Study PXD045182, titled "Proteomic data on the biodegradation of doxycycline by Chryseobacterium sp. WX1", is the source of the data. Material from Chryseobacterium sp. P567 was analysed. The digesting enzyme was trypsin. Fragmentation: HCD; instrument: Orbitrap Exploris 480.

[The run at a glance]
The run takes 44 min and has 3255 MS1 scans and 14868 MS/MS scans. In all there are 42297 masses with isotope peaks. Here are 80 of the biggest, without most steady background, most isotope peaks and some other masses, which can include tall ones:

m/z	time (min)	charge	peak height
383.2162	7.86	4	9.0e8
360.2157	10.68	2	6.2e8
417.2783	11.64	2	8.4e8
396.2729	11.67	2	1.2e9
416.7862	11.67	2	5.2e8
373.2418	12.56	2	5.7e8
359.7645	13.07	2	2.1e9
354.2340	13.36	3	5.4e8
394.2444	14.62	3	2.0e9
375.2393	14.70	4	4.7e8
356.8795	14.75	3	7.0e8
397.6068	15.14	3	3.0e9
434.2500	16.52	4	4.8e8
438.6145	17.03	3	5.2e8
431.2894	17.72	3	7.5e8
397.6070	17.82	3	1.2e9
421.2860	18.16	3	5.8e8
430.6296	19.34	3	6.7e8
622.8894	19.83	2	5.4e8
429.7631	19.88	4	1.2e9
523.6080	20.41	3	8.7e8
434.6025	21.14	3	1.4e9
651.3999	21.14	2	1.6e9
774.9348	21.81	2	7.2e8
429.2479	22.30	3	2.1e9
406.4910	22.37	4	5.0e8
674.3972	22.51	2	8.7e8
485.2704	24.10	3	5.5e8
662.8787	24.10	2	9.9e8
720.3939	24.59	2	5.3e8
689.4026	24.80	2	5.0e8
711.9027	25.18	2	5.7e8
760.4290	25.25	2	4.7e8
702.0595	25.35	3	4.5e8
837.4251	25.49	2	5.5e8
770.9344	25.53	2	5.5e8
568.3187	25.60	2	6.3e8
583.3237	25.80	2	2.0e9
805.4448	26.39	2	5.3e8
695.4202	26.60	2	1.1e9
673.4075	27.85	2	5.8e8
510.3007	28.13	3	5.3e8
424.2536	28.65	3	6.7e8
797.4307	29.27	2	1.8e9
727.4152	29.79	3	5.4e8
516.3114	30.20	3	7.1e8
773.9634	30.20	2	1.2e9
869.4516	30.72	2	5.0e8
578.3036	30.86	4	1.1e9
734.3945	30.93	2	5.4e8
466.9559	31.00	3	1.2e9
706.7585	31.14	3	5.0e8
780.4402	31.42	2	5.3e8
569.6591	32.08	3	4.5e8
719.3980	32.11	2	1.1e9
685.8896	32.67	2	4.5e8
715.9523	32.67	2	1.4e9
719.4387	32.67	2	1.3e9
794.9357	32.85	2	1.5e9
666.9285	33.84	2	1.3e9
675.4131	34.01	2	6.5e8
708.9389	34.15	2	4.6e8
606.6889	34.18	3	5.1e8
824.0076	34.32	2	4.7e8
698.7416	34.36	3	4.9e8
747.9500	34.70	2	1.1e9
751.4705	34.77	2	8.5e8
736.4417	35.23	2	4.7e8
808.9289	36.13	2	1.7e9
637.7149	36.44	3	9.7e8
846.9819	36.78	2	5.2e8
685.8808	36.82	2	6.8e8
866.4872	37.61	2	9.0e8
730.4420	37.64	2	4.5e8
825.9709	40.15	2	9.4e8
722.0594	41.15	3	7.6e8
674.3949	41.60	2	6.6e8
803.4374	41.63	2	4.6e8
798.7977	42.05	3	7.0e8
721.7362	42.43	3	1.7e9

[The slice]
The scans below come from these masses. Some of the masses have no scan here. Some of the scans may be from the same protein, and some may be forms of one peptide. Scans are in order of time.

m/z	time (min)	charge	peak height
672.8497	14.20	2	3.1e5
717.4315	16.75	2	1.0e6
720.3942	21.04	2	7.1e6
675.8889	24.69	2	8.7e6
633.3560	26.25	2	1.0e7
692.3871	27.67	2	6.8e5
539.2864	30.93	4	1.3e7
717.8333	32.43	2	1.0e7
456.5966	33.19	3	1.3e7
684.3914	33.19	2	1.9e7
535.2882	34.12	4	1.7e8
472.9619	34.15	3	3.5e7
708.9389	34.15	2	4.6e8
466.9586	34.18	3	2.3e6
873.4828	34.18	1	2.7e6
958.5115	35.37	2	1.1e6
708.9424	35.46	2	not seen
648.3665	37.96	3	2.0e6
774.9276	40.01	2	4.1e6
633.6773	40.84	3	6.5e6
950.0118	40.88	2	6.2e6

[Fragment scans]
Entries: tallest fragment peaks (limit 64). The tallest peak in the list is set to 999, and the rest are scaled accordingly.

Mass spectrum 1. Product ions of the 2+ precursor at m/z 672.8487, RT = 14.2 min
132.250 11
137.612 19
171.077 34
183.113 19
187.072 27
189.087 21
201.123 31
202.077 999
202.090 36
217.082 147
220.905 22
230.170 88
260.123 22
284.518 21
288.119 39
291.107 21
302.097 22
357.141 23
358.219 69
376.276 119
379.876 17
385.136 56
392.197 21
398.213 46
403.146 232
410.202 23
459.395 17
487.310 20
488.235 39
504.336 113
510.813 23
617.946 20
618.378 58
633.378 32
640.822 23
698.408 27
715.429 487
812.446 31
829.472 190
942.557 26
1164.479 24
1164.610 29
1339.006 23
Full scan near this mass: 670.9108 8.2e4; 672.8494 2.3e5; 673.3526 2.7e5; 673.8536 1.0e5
Interpretation: TDADINPNQK[TMT6plex] - 99%
Assigned peaks:
mz,ion
187.07,internal-DA
189.09,a2
217.08,b2
230.17,cleaved tag
260.12,a3
288.12,b3
302.10,internal-DAD
376.28,y1
385.14,b4-H2O
403.15,b4
487.31,y2-NH3
504.34,y2
618.38,y3
698.41,y4-NH3
715.43,y4
812.45,y5-NH3
829.47,y5
942.56,y6

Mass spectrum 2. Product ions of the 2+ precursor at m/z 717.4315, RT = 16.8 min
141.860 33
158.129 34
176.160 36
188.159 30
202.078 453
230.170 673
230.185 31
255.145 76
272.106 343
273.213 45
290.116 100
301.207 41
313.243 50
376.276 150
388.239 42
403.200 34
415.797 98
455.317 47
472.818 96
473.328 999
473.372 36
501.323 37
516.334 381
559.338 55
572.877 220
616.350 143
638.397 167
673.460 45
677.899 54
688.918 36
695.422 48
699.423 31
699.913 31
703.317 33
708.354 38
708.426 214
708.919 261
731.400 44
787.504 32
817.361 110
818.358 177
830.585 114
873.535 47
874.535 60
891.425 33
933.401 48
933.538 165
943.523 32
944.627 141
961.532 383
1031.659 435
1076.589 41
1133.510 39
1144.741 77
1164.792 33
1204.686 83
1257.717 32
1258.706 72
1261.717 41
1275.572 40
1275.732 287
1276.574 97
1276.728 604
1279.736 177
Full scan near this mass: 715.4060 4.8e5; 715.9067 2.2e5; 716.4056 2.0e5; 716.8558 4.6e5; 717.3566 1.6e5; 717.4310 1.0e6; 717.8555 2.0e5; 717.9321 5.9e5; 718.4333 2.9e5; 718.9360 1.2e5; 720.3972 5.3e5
Interpretation: GTMISNK[TMT6plex]PK[TMT6plex] - 99%
Assigned peaks:
mz,ion
230.17,cleaved tag
272.11,b3-H2O
290.12,b3
376.28,y1
403.20,b4
455.32,y2-H2O
472.82,y4++
473.33,y2
516.33,y5++
559.34,internal-SNK[TMT6plex]
572.88,y6++
638.40,y7++
688.92,y8++
708.43,p-H2O++
708.92,p-NH3++
830.59,y3
933.54,a7
943.52,b7-H2O
944.63,y4
961.53,b7
1031.66,y5
1144.74,y6

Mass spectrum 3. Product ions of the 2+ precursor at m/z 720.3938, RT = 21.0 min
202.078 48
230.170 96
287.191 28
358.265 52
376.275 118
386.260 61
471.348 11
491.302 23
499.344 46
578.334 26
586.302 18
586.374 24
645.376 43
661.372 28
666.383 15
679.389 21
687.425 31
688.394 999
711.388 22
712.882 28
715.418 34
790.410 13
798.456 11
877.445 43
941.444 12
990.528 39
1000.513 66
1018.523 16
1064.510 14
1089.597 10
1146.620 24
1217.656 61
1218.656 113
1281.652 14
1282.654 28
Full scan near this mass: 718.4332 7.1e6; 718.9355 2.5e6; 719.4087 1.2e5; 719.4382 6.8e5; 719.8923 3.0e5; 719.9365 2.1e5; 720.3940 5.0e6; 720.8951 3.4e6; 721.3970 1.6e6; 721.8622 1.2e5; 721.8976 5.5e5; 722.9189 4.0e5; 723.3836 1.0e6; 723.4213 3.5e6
Interpretation: [TMT6plex]-GVLSEM[Oxidation]SDK[TMT6plex] - 99%
Assigned peaks:
mz,ion
230.17,cleaved tag
287.19,b1
358.27,a2
376.28,y1
386.26,b2
471.35,a3
491.30,y2
499.34,b3
578.33,y3
586.37,b4
661.37,y4-CH4SO
687.43,a5
688.39,p-CH4SO++
711.39,p-H2O++
715.42,b5
790.41,y5-CH4SO
798.46,b6-CH4SO
877.45,y6-CH4SO
941.44,y6
990.53,y7-CH4SO
1000.51,b8-CH4SO
1064.51,b8
1089.60,y8-CH4SO

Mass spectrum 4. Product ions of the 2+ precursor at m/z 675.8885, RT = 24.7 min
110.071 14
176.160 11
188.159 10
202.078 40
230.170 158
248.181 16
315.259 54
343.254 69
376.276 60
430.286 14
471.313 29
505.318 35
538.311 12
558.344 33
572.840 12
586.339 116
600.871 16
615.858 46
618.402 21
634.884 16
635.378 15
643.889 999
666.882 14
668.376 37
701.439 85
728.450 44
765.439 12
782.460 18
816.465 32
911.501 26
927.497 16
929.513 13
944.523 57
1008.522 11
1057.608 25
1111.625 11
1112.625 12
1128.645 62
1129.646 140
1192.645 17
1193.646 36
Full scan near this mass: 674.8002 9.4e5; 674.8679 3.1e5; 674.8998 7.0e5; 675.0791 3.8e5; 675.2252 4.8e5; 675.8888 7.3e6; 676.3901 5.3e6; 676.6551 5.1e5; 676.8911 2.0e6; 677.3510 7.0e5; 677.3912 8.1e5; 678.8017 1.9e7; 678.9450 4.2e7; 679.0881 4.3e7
Interpretation: [TMT6plex]-IQDM[Oxidation]IEK[TMT6plex] - 99%
Assigned peaks:
mz,ion
230.17,cleaved tag
315.26,a1
343.25,b1
376.28,y1
471.31,b2
505.32,y2
558.34,a3
586.34,b3
618.40,y3
643.89,p-CH4SO++
666.88,p-H2O++
701.44,y4-CH4SO
765.44,y4
782.46,b5-CH4SO
816.47,y5-CH4SO
911.50,b6-CH4SO
944.52,y6-CH4SO
1008.52,y6

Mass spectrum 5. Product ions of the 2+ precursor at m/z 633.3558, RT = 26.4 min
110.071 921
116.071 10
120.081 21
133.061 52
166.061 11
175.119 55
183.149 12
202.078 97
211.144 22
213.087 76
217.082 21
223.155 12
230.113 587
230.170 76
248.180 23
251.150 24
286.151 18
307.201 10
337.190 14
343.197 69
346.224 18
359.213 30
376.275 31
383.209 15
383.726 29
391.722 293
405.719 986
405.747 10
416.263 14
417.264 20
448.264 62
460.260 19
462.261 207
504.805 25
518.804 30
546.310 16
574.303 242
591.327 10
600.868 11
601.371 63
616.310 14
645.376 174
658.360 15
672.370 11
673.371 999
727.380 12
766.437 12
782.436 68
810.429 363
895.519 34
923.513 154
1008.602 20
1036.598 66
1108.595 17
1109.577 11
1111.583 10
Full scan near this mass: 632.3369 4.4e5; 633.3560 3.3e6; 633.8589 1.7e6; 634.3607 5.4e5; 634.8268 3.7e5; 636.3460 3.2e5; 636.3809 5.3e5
Interpretation: [TMT6plex]-ETNVHLLPN - 99%
Assigned peaks:
mz,ion
110.07,Imm-H
133.06,y1
183.15,internal-LP-CO
211.14,internal-LP
213.09,y2-NH3
223.16,internal-HL-CO
230.11,y2
230.17,cleaved tag
251.15,internal-HL
343.20,y3
359.21,b1
405.72,b5++
460.26,b2
462.26,b6++
518.80,b7++
546.31,a3
574.30,b3
645.38,a4
673.37,b4
782.44,a5
810.43,b5
895.52,a6
923.51,b6
1008.60,a7
1036.60,b7

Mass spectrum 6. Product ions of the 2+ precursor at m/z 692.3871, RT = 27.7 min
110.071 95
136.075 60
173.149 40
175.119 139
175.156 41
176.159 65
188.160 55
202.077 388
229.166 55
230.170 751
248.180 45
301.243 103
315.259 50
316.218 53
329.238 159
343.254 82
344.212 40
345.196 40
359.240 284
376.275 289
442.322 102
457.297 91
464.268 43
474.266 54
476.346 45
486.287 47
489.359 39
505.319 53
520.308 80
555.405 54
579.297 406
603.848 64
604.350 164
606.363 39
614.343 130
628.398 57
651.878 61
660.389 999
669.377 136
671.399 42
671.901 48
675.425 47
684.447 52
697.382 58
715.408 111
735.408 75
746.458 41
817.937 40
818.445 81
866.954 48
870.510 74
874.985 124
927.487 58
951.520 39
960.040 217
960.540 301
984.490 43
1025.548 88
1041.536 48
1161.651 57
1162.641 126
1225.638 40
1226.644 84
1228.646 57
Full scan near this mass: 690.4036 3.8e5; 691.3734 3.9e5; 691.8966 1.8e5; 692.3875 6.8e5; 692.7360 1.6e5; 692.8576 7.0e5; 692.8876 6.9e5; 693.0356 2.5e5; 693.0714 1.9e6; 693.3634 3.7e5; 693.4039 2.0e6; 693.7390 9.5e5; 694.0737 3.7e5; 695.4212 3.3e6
Interpretation: [TMT6plex]-NM[Oxidation]FAGIEK[TMT6plex] - 75% / [TMT6plex]-NLQM[Oxidation]FEK[TMT6plex] - 10% / [TMT6plex]-NMFSGIEK[TMT6plex] - 5%
More than one sequence is compatible with the scan.
Assigned peaks (top candidate):
mz,ion
230.17,cleaved tag
316.22,a1
344.21,b1
376.28,y1
505.32,y2
660.39,p-CH4SO++
675.43,y4
746.46,y5

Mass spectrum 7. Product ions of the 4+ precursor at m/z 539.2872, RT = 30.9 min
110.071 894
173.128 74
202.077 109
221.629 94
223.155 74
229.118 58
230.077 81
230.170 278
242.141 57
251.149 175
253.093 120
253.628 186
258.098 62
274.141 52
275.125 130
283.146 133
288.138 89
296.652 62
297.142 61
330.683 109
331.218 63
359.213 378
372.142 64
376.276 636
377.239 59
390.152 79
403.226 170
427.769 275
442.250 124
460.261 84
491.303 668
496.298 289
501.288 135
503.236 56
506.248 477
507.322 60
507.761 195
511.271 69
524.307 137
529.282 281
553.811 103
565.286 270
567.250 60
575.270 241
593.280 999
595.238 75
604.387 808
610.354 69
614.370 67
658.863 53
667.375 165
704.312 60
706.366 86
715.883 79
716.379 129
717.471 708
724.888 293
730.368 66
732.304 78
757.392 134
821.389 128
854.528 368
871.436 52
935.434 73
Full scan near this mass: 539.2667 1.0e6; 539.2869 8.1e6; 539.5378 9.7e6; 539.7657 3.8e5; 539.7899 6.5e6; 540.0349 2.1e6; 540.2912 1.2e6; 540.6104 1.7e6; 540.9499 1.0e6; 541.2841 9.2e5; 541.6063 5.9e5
Interpretation: [TMT6plex]-EM[Oxidation]SLDNLDHHLLDK[TMT6plex] - 99%
Assigned peaks:
mz,ion
110.07,Imm-H
223.16,internal-HL-CO
229.12,internal-LD
230.08,internal-DN
230.17,cleaved tag
251.15,internal-HL
253.09,internal-DH
275.13,internal-HH
331.22,a1
359.21,b1
376.28,y1
390.15,internal-DHH
427.77,y5++
442.25,b2-CH4SO
491.30,y2
496.30,y6++
503.24,internal-LDHH
506.25,b2
529.28,b3-CH4SO
553.81,y7++
565.29,a3
575.27,b3-H2O
593.28,b3
604.39,y3
610.35,y8++
658.86,y9-NH3++
667.38,y9++
706.37,b4
715.88,y10-H2O++
716.38,y10-NH3++
717.47,y4
724.89,y10++
757.39,b5-CH4SO
821.39,b5
854.53,y5
871.44,b6-CH4SO
935.43,b6

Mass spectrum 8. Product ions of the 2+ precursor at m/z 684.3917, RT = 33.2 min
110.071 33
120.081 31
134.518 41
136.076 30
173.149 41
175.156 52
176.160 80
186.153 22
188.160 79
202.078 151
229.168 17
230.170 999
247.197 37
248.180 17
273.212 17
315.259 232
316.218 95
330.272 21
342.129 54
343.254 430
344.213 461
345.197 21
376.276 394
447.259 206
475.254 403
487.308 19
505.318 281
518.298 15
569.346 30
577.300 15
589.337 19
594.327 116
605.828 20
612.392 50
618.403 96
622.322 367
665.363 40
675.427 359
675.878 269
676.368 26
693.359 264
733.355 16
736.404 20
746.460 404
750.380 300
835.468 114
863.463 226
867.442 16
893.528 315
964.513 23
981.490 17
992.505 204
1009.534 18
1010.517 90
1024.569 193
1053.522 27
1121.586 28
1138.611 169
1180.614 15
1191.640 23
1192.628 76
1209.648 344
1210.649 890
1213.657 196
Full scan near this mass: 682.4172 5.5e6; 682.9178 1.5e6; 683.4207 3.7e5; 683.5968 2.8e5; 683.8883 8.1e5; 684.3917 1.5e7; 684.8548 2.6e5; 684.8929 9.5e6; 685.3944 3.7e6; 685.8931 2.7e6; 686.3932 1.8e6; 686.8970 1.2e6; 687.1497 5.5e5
Interpretation: [TMT6plex]-NMFAGIEK[TMT6plex] - 99%
Assigned peaks:
mz,ion
120.08,Imm-F
230.17,cleaved tag
316.22,a1
344.21,b1
376.28,y1
447.26,a2
475.25,b2
487.31,y2-H2O
505.32,y2
594.33,a3
618.40,y3
622.32,b3
665.36,a4
675.43,y4
675.88,p-NH3++
693.36,b4
733.36,b5-NH3
746.46,y5
750.38,b5
835.47,a6
863.46,b6
893.53,y6
964.51,a7
992.51,b7
1024.57,y7

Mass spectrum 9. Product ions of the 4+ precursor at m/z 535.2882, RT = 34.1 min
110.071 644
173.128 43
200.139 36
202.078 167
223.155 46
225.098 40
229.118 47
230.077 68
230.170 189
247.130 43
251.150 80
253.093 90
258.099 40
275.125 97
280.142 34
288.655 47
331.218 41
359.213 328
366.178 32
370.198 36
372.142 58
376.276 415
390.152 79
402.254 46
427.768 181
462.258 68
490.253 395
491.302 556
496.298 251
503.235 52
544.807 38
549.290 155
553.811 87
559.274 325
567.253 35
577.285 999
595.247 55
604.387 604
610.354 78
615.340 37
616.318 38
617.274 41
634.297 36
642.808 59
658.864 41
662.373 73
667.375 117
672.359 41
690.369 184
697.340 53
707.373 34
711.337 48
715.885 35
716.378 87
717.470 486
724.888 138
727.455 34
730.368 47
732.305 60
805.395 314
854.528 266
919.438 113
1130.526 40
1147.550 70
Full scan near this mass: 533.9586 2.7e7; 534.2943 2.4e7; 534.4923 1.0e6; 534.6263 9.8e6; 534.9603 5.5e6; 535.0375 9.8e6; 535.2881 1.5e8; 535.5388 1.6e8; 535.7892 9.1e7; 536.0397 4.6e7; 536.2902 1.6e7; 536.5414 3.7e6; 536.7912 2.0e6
Against scan 7, this peptide measures about 16.00 Da lighter. Recurring here: scan 7's y4, y5, y5++, y6++, y7++, y8++, y9++ and y10++. Moved by the same mass: scan 7's b2 to 490.25, b3 to 577.29, b4 to 690.37, b5 to 805.40, b6 to 919.44.
Interpretation: [TMT6plex]-EMSLDNLDHHLLDK[TMT6plex] - 99%
Assigned peaks:
mz,ion
110.07,Imm-H
223.16,internal-HL-CO
225.10,internal-DH-CO
229.12,internal-LD
230.08,internal-DN
230.17,cleaved tag
247.13,internal-HH-CO
251.15,internal-HL
253.09,internal-DH
275.13,internal-HH
331.22,a1
359.21,b1
366.18,internal-LDH
376.28,y1
390.15,internal-DHH
427.77,y5++
462.26,a2
490.25,b2
491.30,y2
496.30,y6++
503.24,internal-LDHH
544.81,y7-H2O++
549.29,a3
553.81,y7++
559.27,b3-H2O
577.29,b3
604.39,y3
610.35,y8++
634.30,b9-NH3++
642.81,b9++
658.86,y9-NH3++
662.37,a4
667.38,y9++
672.36,b4-H2O
690.37,b4
711.34,b10++
715.89,y10-H2O++
716.38,y10-NH3++
717.47,y4
724.89,y10++
805.40,b5
854.53,y5
919.44,b6
1130.53,b8-NH3
1147.55,b8

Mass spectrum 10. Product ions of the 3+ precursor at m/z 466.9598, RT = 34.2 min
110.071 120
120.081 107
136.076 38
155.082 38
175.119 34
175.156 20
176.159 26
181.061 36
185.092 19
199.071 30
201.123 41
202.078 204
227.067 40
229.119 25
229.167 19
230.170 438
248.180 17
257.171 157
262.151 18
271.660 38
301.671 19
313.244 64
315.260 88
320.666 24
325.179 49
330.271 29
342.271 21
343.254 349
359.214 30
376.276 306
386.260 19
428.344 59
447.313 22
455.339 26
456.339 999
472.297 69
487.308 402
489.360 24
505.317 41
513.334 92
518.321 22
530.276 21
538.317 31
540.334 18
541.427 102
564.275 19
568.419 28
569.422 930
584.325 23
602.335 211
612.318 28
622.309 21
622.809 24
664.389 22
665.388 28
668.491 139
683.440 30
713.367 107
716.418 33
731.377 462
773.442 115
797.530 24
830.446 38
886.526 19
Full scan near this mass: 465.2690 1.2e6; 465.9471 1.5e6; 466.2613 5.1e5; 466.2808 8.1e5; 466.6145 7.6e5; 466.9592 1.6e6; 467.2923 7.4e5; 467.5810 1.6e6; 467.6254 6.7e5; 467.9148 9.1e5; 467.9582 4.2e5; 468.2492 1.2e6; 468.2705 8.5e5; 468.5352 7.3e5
Interpretation: [TMT6plex]-ILIVEDE[Dehydrated]K[TMT6plex] - 45% / [TMT6plex]-ILIVED[Dehydrated]EK[TMT6plex] - 45%
Too few site-determining ions to place the modification firmly.
Assigned peaks (top candidate):
mz,ion
199.07,internal-DE[Dehydrated]-CO
201.12,internal-VE-CO
227.07,internal-DE[Dehydrated]
229.12,internal-VE
230.17,cleaved tag
301.67,y3++
315.26,a1
343.25,b1
376.28,y1
428.34,a2
456.34,b2
487.31,y2
541.43,a3
569.42,b3
584.33,y3-H2O
602.34,y3
668.49,b4
713.37,y4-H2O
731.38,y4
797.53,b5
830.45,y5

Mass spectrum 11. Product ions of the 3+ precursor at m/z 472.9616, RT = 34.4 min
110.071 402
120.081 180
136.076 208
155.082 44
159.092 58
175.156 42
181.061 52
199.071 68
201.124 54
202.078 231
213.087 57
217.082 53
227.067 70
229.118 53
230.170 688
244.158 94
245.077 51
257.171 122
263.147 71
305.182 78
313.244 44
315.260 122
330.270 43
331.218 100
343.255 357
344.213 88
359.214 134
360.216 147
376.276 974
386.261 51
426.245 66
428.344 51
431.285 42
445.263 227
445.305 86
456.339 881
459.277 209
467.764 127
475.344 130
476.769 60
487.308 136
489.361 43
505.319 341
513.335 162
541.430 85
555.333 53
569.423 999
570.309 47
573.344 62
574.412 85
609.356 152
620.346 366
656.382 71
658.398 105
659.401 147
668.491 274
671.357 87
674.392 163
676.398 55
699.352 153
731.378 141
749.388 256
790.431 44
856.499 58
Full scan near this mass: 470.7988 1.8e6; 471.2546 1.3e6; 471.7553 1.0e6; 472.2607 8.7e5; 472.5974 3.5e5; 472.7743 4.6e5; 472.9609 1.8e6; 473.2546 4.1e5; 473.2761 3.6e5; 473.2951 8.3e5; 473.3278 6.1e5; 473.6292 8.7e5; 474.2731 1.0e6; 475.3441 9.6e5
Interpretation: [TMT6plex]-ILIVEDEK[TMT6plex] - 99%
Assigned peaks:
mz,ion
201.12,internal-VE-CO
217.08,internal-ED-CO
227.07,internal-ED-H2O
229.12,internal-VE
230.17,cleaved tag
244.16,y2-H2O++
245.08,internal-ED
315.26,a1
343.26,b1
376.28,y1
428.34,a2
456.34,b2
487.31,y2-H2O
505.32,y2
541.43,a3
569.42,b3
620.35,y3
668.49,b4
731.38,y4-H2O
749.39,y4

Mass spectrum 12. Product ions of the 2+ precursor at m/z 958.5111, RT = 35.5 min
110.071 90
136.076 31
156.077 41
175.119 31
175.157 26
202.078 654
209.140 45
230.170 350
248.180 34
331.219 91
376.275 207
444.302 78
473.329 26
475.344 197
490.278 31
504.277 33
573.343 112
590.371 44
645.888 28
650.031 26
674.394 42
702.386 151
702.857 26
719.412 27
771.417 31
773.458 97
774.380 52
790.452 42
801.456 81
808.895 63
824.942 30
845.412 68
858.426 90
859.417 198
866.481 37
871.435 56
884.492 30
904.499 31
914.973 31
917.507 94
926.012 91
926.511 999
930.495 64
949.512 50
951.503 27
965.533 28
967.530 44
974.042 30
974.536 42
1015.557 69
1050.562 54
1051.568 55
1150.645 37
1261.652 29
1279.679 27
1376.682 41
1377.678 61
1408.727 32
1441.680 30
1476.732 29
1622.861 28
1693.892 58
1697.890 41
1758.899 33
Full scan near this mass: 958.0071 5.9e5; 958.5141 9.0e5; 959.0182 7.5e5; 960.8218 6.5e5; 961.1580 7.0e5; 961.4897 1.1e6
Interpretation: [TMT6plex]-TLEEVM[Oxidation]TFEDVK[TMT6plex] with an M+1 precursor - 99%
Assigned peaks:
mz,ion
230.17,cleaved tag
331.22,b1
376.28,y1
444.30,b2
475.34,y2
573.34,b3
590.37,y3
674.39,a4
702.39,b4
719.41,y4
773.46,a5
801.46,b5
866.48,y5
884.49,b6-CH4SO
926.01,p-CH4SO++
926.51,p-CH4SO++ 13C
967.53,y6
1050.56,y7-CH4SO
1051.57,y7-CH4SO 13C
1261.65,b9-CH4SO
1376.68,b10-CH4SO
1377.68,b10-CH4SO 13C

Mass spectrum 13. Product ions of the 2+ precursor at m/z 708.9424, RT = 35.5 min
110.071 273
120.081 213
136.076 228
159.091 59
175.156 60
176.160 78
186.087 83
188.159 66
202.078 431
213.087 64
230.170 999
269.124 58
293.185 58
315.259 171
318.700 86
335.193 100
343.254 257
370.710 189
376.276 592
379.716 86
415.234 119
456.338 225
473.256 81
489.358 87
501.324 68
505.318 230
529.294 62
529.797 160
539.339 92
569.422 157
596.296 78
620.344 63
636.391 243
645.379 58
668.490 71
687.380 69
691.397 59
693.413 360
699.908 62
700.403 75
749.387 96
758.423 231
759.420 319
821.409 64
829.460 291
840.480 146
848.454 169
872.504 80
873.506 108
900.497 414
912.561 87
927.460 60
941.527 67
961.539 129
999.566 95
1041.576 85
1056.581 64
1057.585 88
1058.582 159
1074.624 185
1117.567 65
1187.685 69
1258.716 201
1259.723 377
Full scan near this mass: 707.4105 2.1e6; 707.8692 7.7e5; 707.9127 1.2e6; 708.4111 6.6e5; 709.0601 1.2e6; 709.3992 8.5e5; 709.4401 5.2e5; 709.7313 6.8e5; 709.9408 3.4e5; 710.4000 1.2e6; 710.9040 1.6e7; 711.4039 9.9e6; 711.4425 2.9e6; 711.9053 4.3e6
Same neutral mass as scan 11, in a different charge state. Recurring here: that scan's b1, b2, b3, b4, y1, y2, y3 and y4.
Interpretation: [TMT6plex]-ILIVEDEK[TMT6plex] - 99%
Assigned peaks:
mz,ion
230.17,cleaved tag
315.26,a1
343.25,b1
376.28,y1
456.34,b2
505.32,y2
569.42,b3
620.34,y3
668.49,b4
749.39,y4
848.45,y5
912.56,b6
961.54,y6
1074.62,y7

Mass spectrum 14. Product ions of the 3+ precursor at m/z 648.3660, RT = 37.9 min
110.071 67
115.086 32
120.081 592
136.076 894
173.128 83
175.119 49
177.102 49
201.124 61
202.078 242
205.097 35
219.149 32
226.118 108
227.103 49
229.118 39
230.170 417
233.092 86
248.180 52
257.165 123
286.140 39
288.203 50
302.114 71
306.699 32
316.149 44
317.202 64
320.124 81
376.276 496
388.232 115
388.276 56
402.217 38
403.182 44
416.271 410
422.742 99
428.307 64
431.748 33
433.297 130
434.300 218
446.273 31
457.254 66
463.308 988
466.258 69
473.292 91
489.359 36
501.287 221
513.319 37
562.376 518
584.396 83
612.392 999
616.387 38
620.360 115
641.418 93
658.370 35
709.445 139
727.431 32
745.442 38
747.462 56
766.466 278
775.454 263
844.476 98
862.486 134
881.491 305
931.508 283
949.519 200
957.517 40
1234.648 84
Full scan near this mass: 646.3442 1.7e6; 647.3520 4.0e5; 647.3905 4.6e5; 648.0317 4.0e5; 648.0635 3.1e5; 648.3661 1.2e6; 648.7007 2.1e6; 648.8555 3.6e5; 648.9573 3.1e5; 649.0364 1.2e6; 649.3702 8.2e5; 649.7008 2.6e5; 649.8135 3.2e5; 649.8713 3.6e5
Interpretation: [TMT6plex]-SVPVYSSIN[Deamidated]GFVSK[TMT6plex] - 99%
Assigned peaks:
mz,ion
120.08,Imm-F
136.08,Imm-Y
173.13,internal-SI-CO
177.10,internal-GF-CO
201.12,internal-SI
205.10,internal-GF
229.12,internal-IN[Deamidated]
230.17,cleaved tag
286.14,internal-IN[Deamidated]G
316.15,internal-SIN[Deamidated]
317.20,b1
320.12,internal-N[Deamidated]GF
376.28,y1
388.28,a2
403.18,internal-SSIN[Deamidated]
416.27,b2
463.31,y2
513.32,b3
562.38,y3
584.40,a4
612.39,b4
709.45,y4
747.46,a5
766.47,y5
775.45,b5
844.48,b6-H2O
862.49,b6
881.49,y6
931.51,b7-H2O
949.52,b7
1234.65,b10

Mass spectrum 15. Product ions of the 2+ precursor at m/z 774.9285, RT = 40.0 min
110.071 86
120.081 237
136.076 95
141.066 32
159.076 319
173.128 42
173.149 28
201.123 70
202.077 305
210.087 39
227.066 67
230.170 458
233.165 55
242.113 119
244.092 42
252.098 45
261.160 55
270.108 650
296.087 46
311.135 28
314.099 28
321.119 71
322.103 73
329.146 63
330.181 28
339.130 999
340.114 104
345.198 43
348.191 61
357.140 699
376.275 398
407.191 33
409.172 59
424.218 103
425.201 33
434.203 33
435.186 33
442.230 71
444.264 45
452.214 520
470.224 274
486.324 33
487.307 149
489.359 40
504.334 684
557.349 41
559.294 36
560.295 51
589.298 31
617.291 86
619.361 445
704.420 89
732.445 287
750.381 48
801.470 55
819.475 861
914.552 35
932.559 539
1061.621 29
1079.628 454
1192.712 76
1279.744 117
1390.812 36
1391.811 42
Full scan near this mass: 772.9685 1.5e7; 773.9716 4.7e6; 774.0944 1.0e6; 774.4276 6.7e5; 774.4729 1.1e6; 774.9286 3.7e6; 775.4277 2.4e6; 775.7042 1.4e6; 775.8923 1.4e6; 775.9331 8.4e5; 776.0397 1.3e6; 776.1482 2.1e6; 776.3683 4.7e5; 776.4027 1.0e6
Interpretation: unknown

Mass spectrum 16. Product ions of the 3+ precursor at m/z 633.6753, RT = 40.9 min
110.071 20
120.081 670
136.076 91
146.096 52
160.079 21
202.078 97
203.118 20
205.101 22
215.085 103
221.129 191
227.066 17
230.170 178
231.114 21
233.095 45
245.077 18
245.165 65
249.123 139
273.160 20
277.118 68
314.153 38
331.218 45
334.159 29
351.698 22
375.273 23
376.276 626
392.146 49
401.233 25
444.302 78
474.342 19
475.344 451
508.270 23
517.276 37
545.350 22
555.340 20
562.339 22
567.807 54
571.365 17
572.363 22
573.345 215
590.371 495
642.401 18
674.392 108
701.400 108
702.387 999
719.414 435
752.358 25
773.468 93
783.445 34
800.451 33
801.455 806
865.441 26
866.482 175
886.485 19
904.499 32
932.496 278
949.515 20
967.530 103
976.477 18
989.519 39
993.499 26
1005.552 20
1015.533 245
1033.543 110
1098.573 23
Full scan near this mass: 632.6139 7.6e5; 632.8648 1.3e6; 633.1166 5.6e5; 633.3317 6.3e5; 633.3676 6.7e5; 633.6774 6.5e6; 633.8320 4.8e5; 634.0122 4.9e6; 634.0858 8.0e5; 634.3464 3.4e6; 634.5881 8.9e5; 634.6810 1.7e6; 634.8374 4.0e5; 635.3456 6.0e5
Interpretation: [TMT6plex]-TLEEVMTFEDVK[TMT6plex] - 99%
Assigned peaks:
mz,ion
120.08,Imm-F
205.10,internal-MT-CO
215.09,internal-MT-H2O
221.13,internal-TF-CO
227.07,internal-ED-H2O
230.17,cleaved tag
231.11,internal-TF-H2O
233.10,internal-MT
245.08,internal-ED
249.12,internal-TF
277.12,internal-FE
331.22,b1
351.70,y4-NH3++
376.28,y1
392.15,internal-FED
444.30,b2
475.34,y2
545.35,a3
572.36,y3-H2O
573.35,b3
590.37,y3
674.39,a4
701.40,y4-H2O
702.39,b4
719.41,y4
783.45,b5-H2O
801.46,b5
866.48,y5
904.50,a6
932.50,b6
949.52,y6-H2O
967.53,y6
1005.55,a7
1015.53,b7-H2O
1033.54,b7
1098.57,y7

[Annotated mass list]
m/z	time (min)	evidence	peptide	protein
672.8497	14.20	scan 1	TDADINPNQK[TMT6plex]	Transcription antitermination protein NusB (A0A411DHY2)
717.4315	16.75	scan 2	GTMISNK[TMT6plex]PK[TMT6plex]	Type VI secretion system baseplate subunit TssF (A0A411DIB3)
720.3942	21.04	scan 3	[TMT6plex]-GVLSEM[Oxidation]SDK[TMT6plex]	Type VI secretion system baseplate subunit TssF (A0A411DIB3)
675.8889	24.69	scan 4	[TMT6plex]-IQDM[Oxidation]IEK[TMT6plex]	Sigma-54-dependent Fis family transcriptional regulator (A0A411DTI8)
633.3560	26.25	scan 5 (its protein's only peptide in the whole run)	[TMT6plex]-ETNVHLLPN	thiG (rests on one peptide)
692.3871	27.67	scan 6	[TMT6plex]-NM[Oxidation]FAGIEK[TMT6plex] (uncertain)	Transcription antitermination protein NusB (A0A411DHY2), if the peptide is right
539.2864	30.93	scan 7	[TMT6plex]-EM[Oxidation]SLDNLDHHLLDK[TMT6plex]	DUF1015 domain-containing protein (A0A411DT80)
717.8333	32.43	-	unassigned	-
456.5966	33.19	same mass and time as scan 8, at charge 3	[TMT6plex]-NMFAGIEK[TMT6plex]	Transcription antitermination protein NusB (A0A411DHY2)
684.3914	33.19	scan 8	[TMT6plex]-NMFAGIEK[TMT6plex]	Transcription antitermination protein NusB (A0A411DHY2)
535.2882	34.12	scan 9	[TMT6plex]-EMSLDNLDHHLLDK[TMT6plex]	DUF1015 domain-containing protein (A0A411DT80)
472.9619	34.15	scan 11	[TMT6plex]-ILIVEDEK[TMT6plex]	Sigma-54-dependent Fis family transcriptional regulator (A0A411DTI8)
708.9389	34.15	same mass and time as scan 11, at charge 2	[TMT6plex]-ILIVEDEK[TMT6plex]	Sigma-54-dependent Fis family transcriptional regulator (A0A411DTI8)
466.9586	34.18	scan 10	[TMT6plex]-ILIVEDE[Dehydrated]K[TMT6plex] (site uncertain)	Sigma-54-dependent Fis family transcriptional regulator (A0A411DTI8)
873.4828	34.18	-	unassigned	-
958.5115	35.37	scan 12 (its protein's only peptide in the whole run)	[TMT6plex]-TLEEVM[Oxidation]TFEDVK[TMT6plex] with an M+1 precursor	surE (rests on one peptide)
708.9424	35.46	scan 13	[TMT6plex]-ILIVEDEK[TMT6plex]	Sigma-54-dependent Fis family transcriptional regulator (A0A411DTI8)
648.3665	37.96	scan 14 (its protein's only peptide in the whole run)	[TMT6plex]-SVPVYSSIN[Deamidated]GFVSK[TMT6plex]	Efflux RND transporter periplasmic adaptor subunit (A0AAD0YUR8) (rests on one peptide)
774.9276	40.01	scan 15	unassigned	-
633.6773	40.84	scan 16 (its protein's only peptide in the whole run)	[TMT6plex]-TLEEVMTFEDVK[TMT6plex]	surE (rests on one peptide)
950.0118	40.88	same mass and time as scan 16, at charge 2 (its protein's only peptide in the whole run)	[TMT6plex]-TLEEVMTFEDVK[TMT6plex]	surE (rests on one peptide)

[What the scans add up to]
- Scans 1 and 8: 2 peptides of Transcription antitermination protein NusB (EU348_01975, A0A411DHY2, Chryseobacterium indologenes). These scans cover residues 31-38 and 71-80 of its 301 residues. Scan 6 may belong here too.
- Scans 2 and 3: 2 peptides of Type VI secretion system baseplate subunit TssF (EU348_02690, A0A411DIB3, Chryseobacterium indologenes). These scans cover residues 431-439 and 560-568 of its 627 residues.
- Scans 4, 10, 11 and 13: 2 peptides of Sigma-54-dependent Fis family transcriptional regulator (EU348_21545, A0A411DTI8, Chryseobacterium indologenes). These scans cover residues 4-11 and 158-164 of its 394 residues.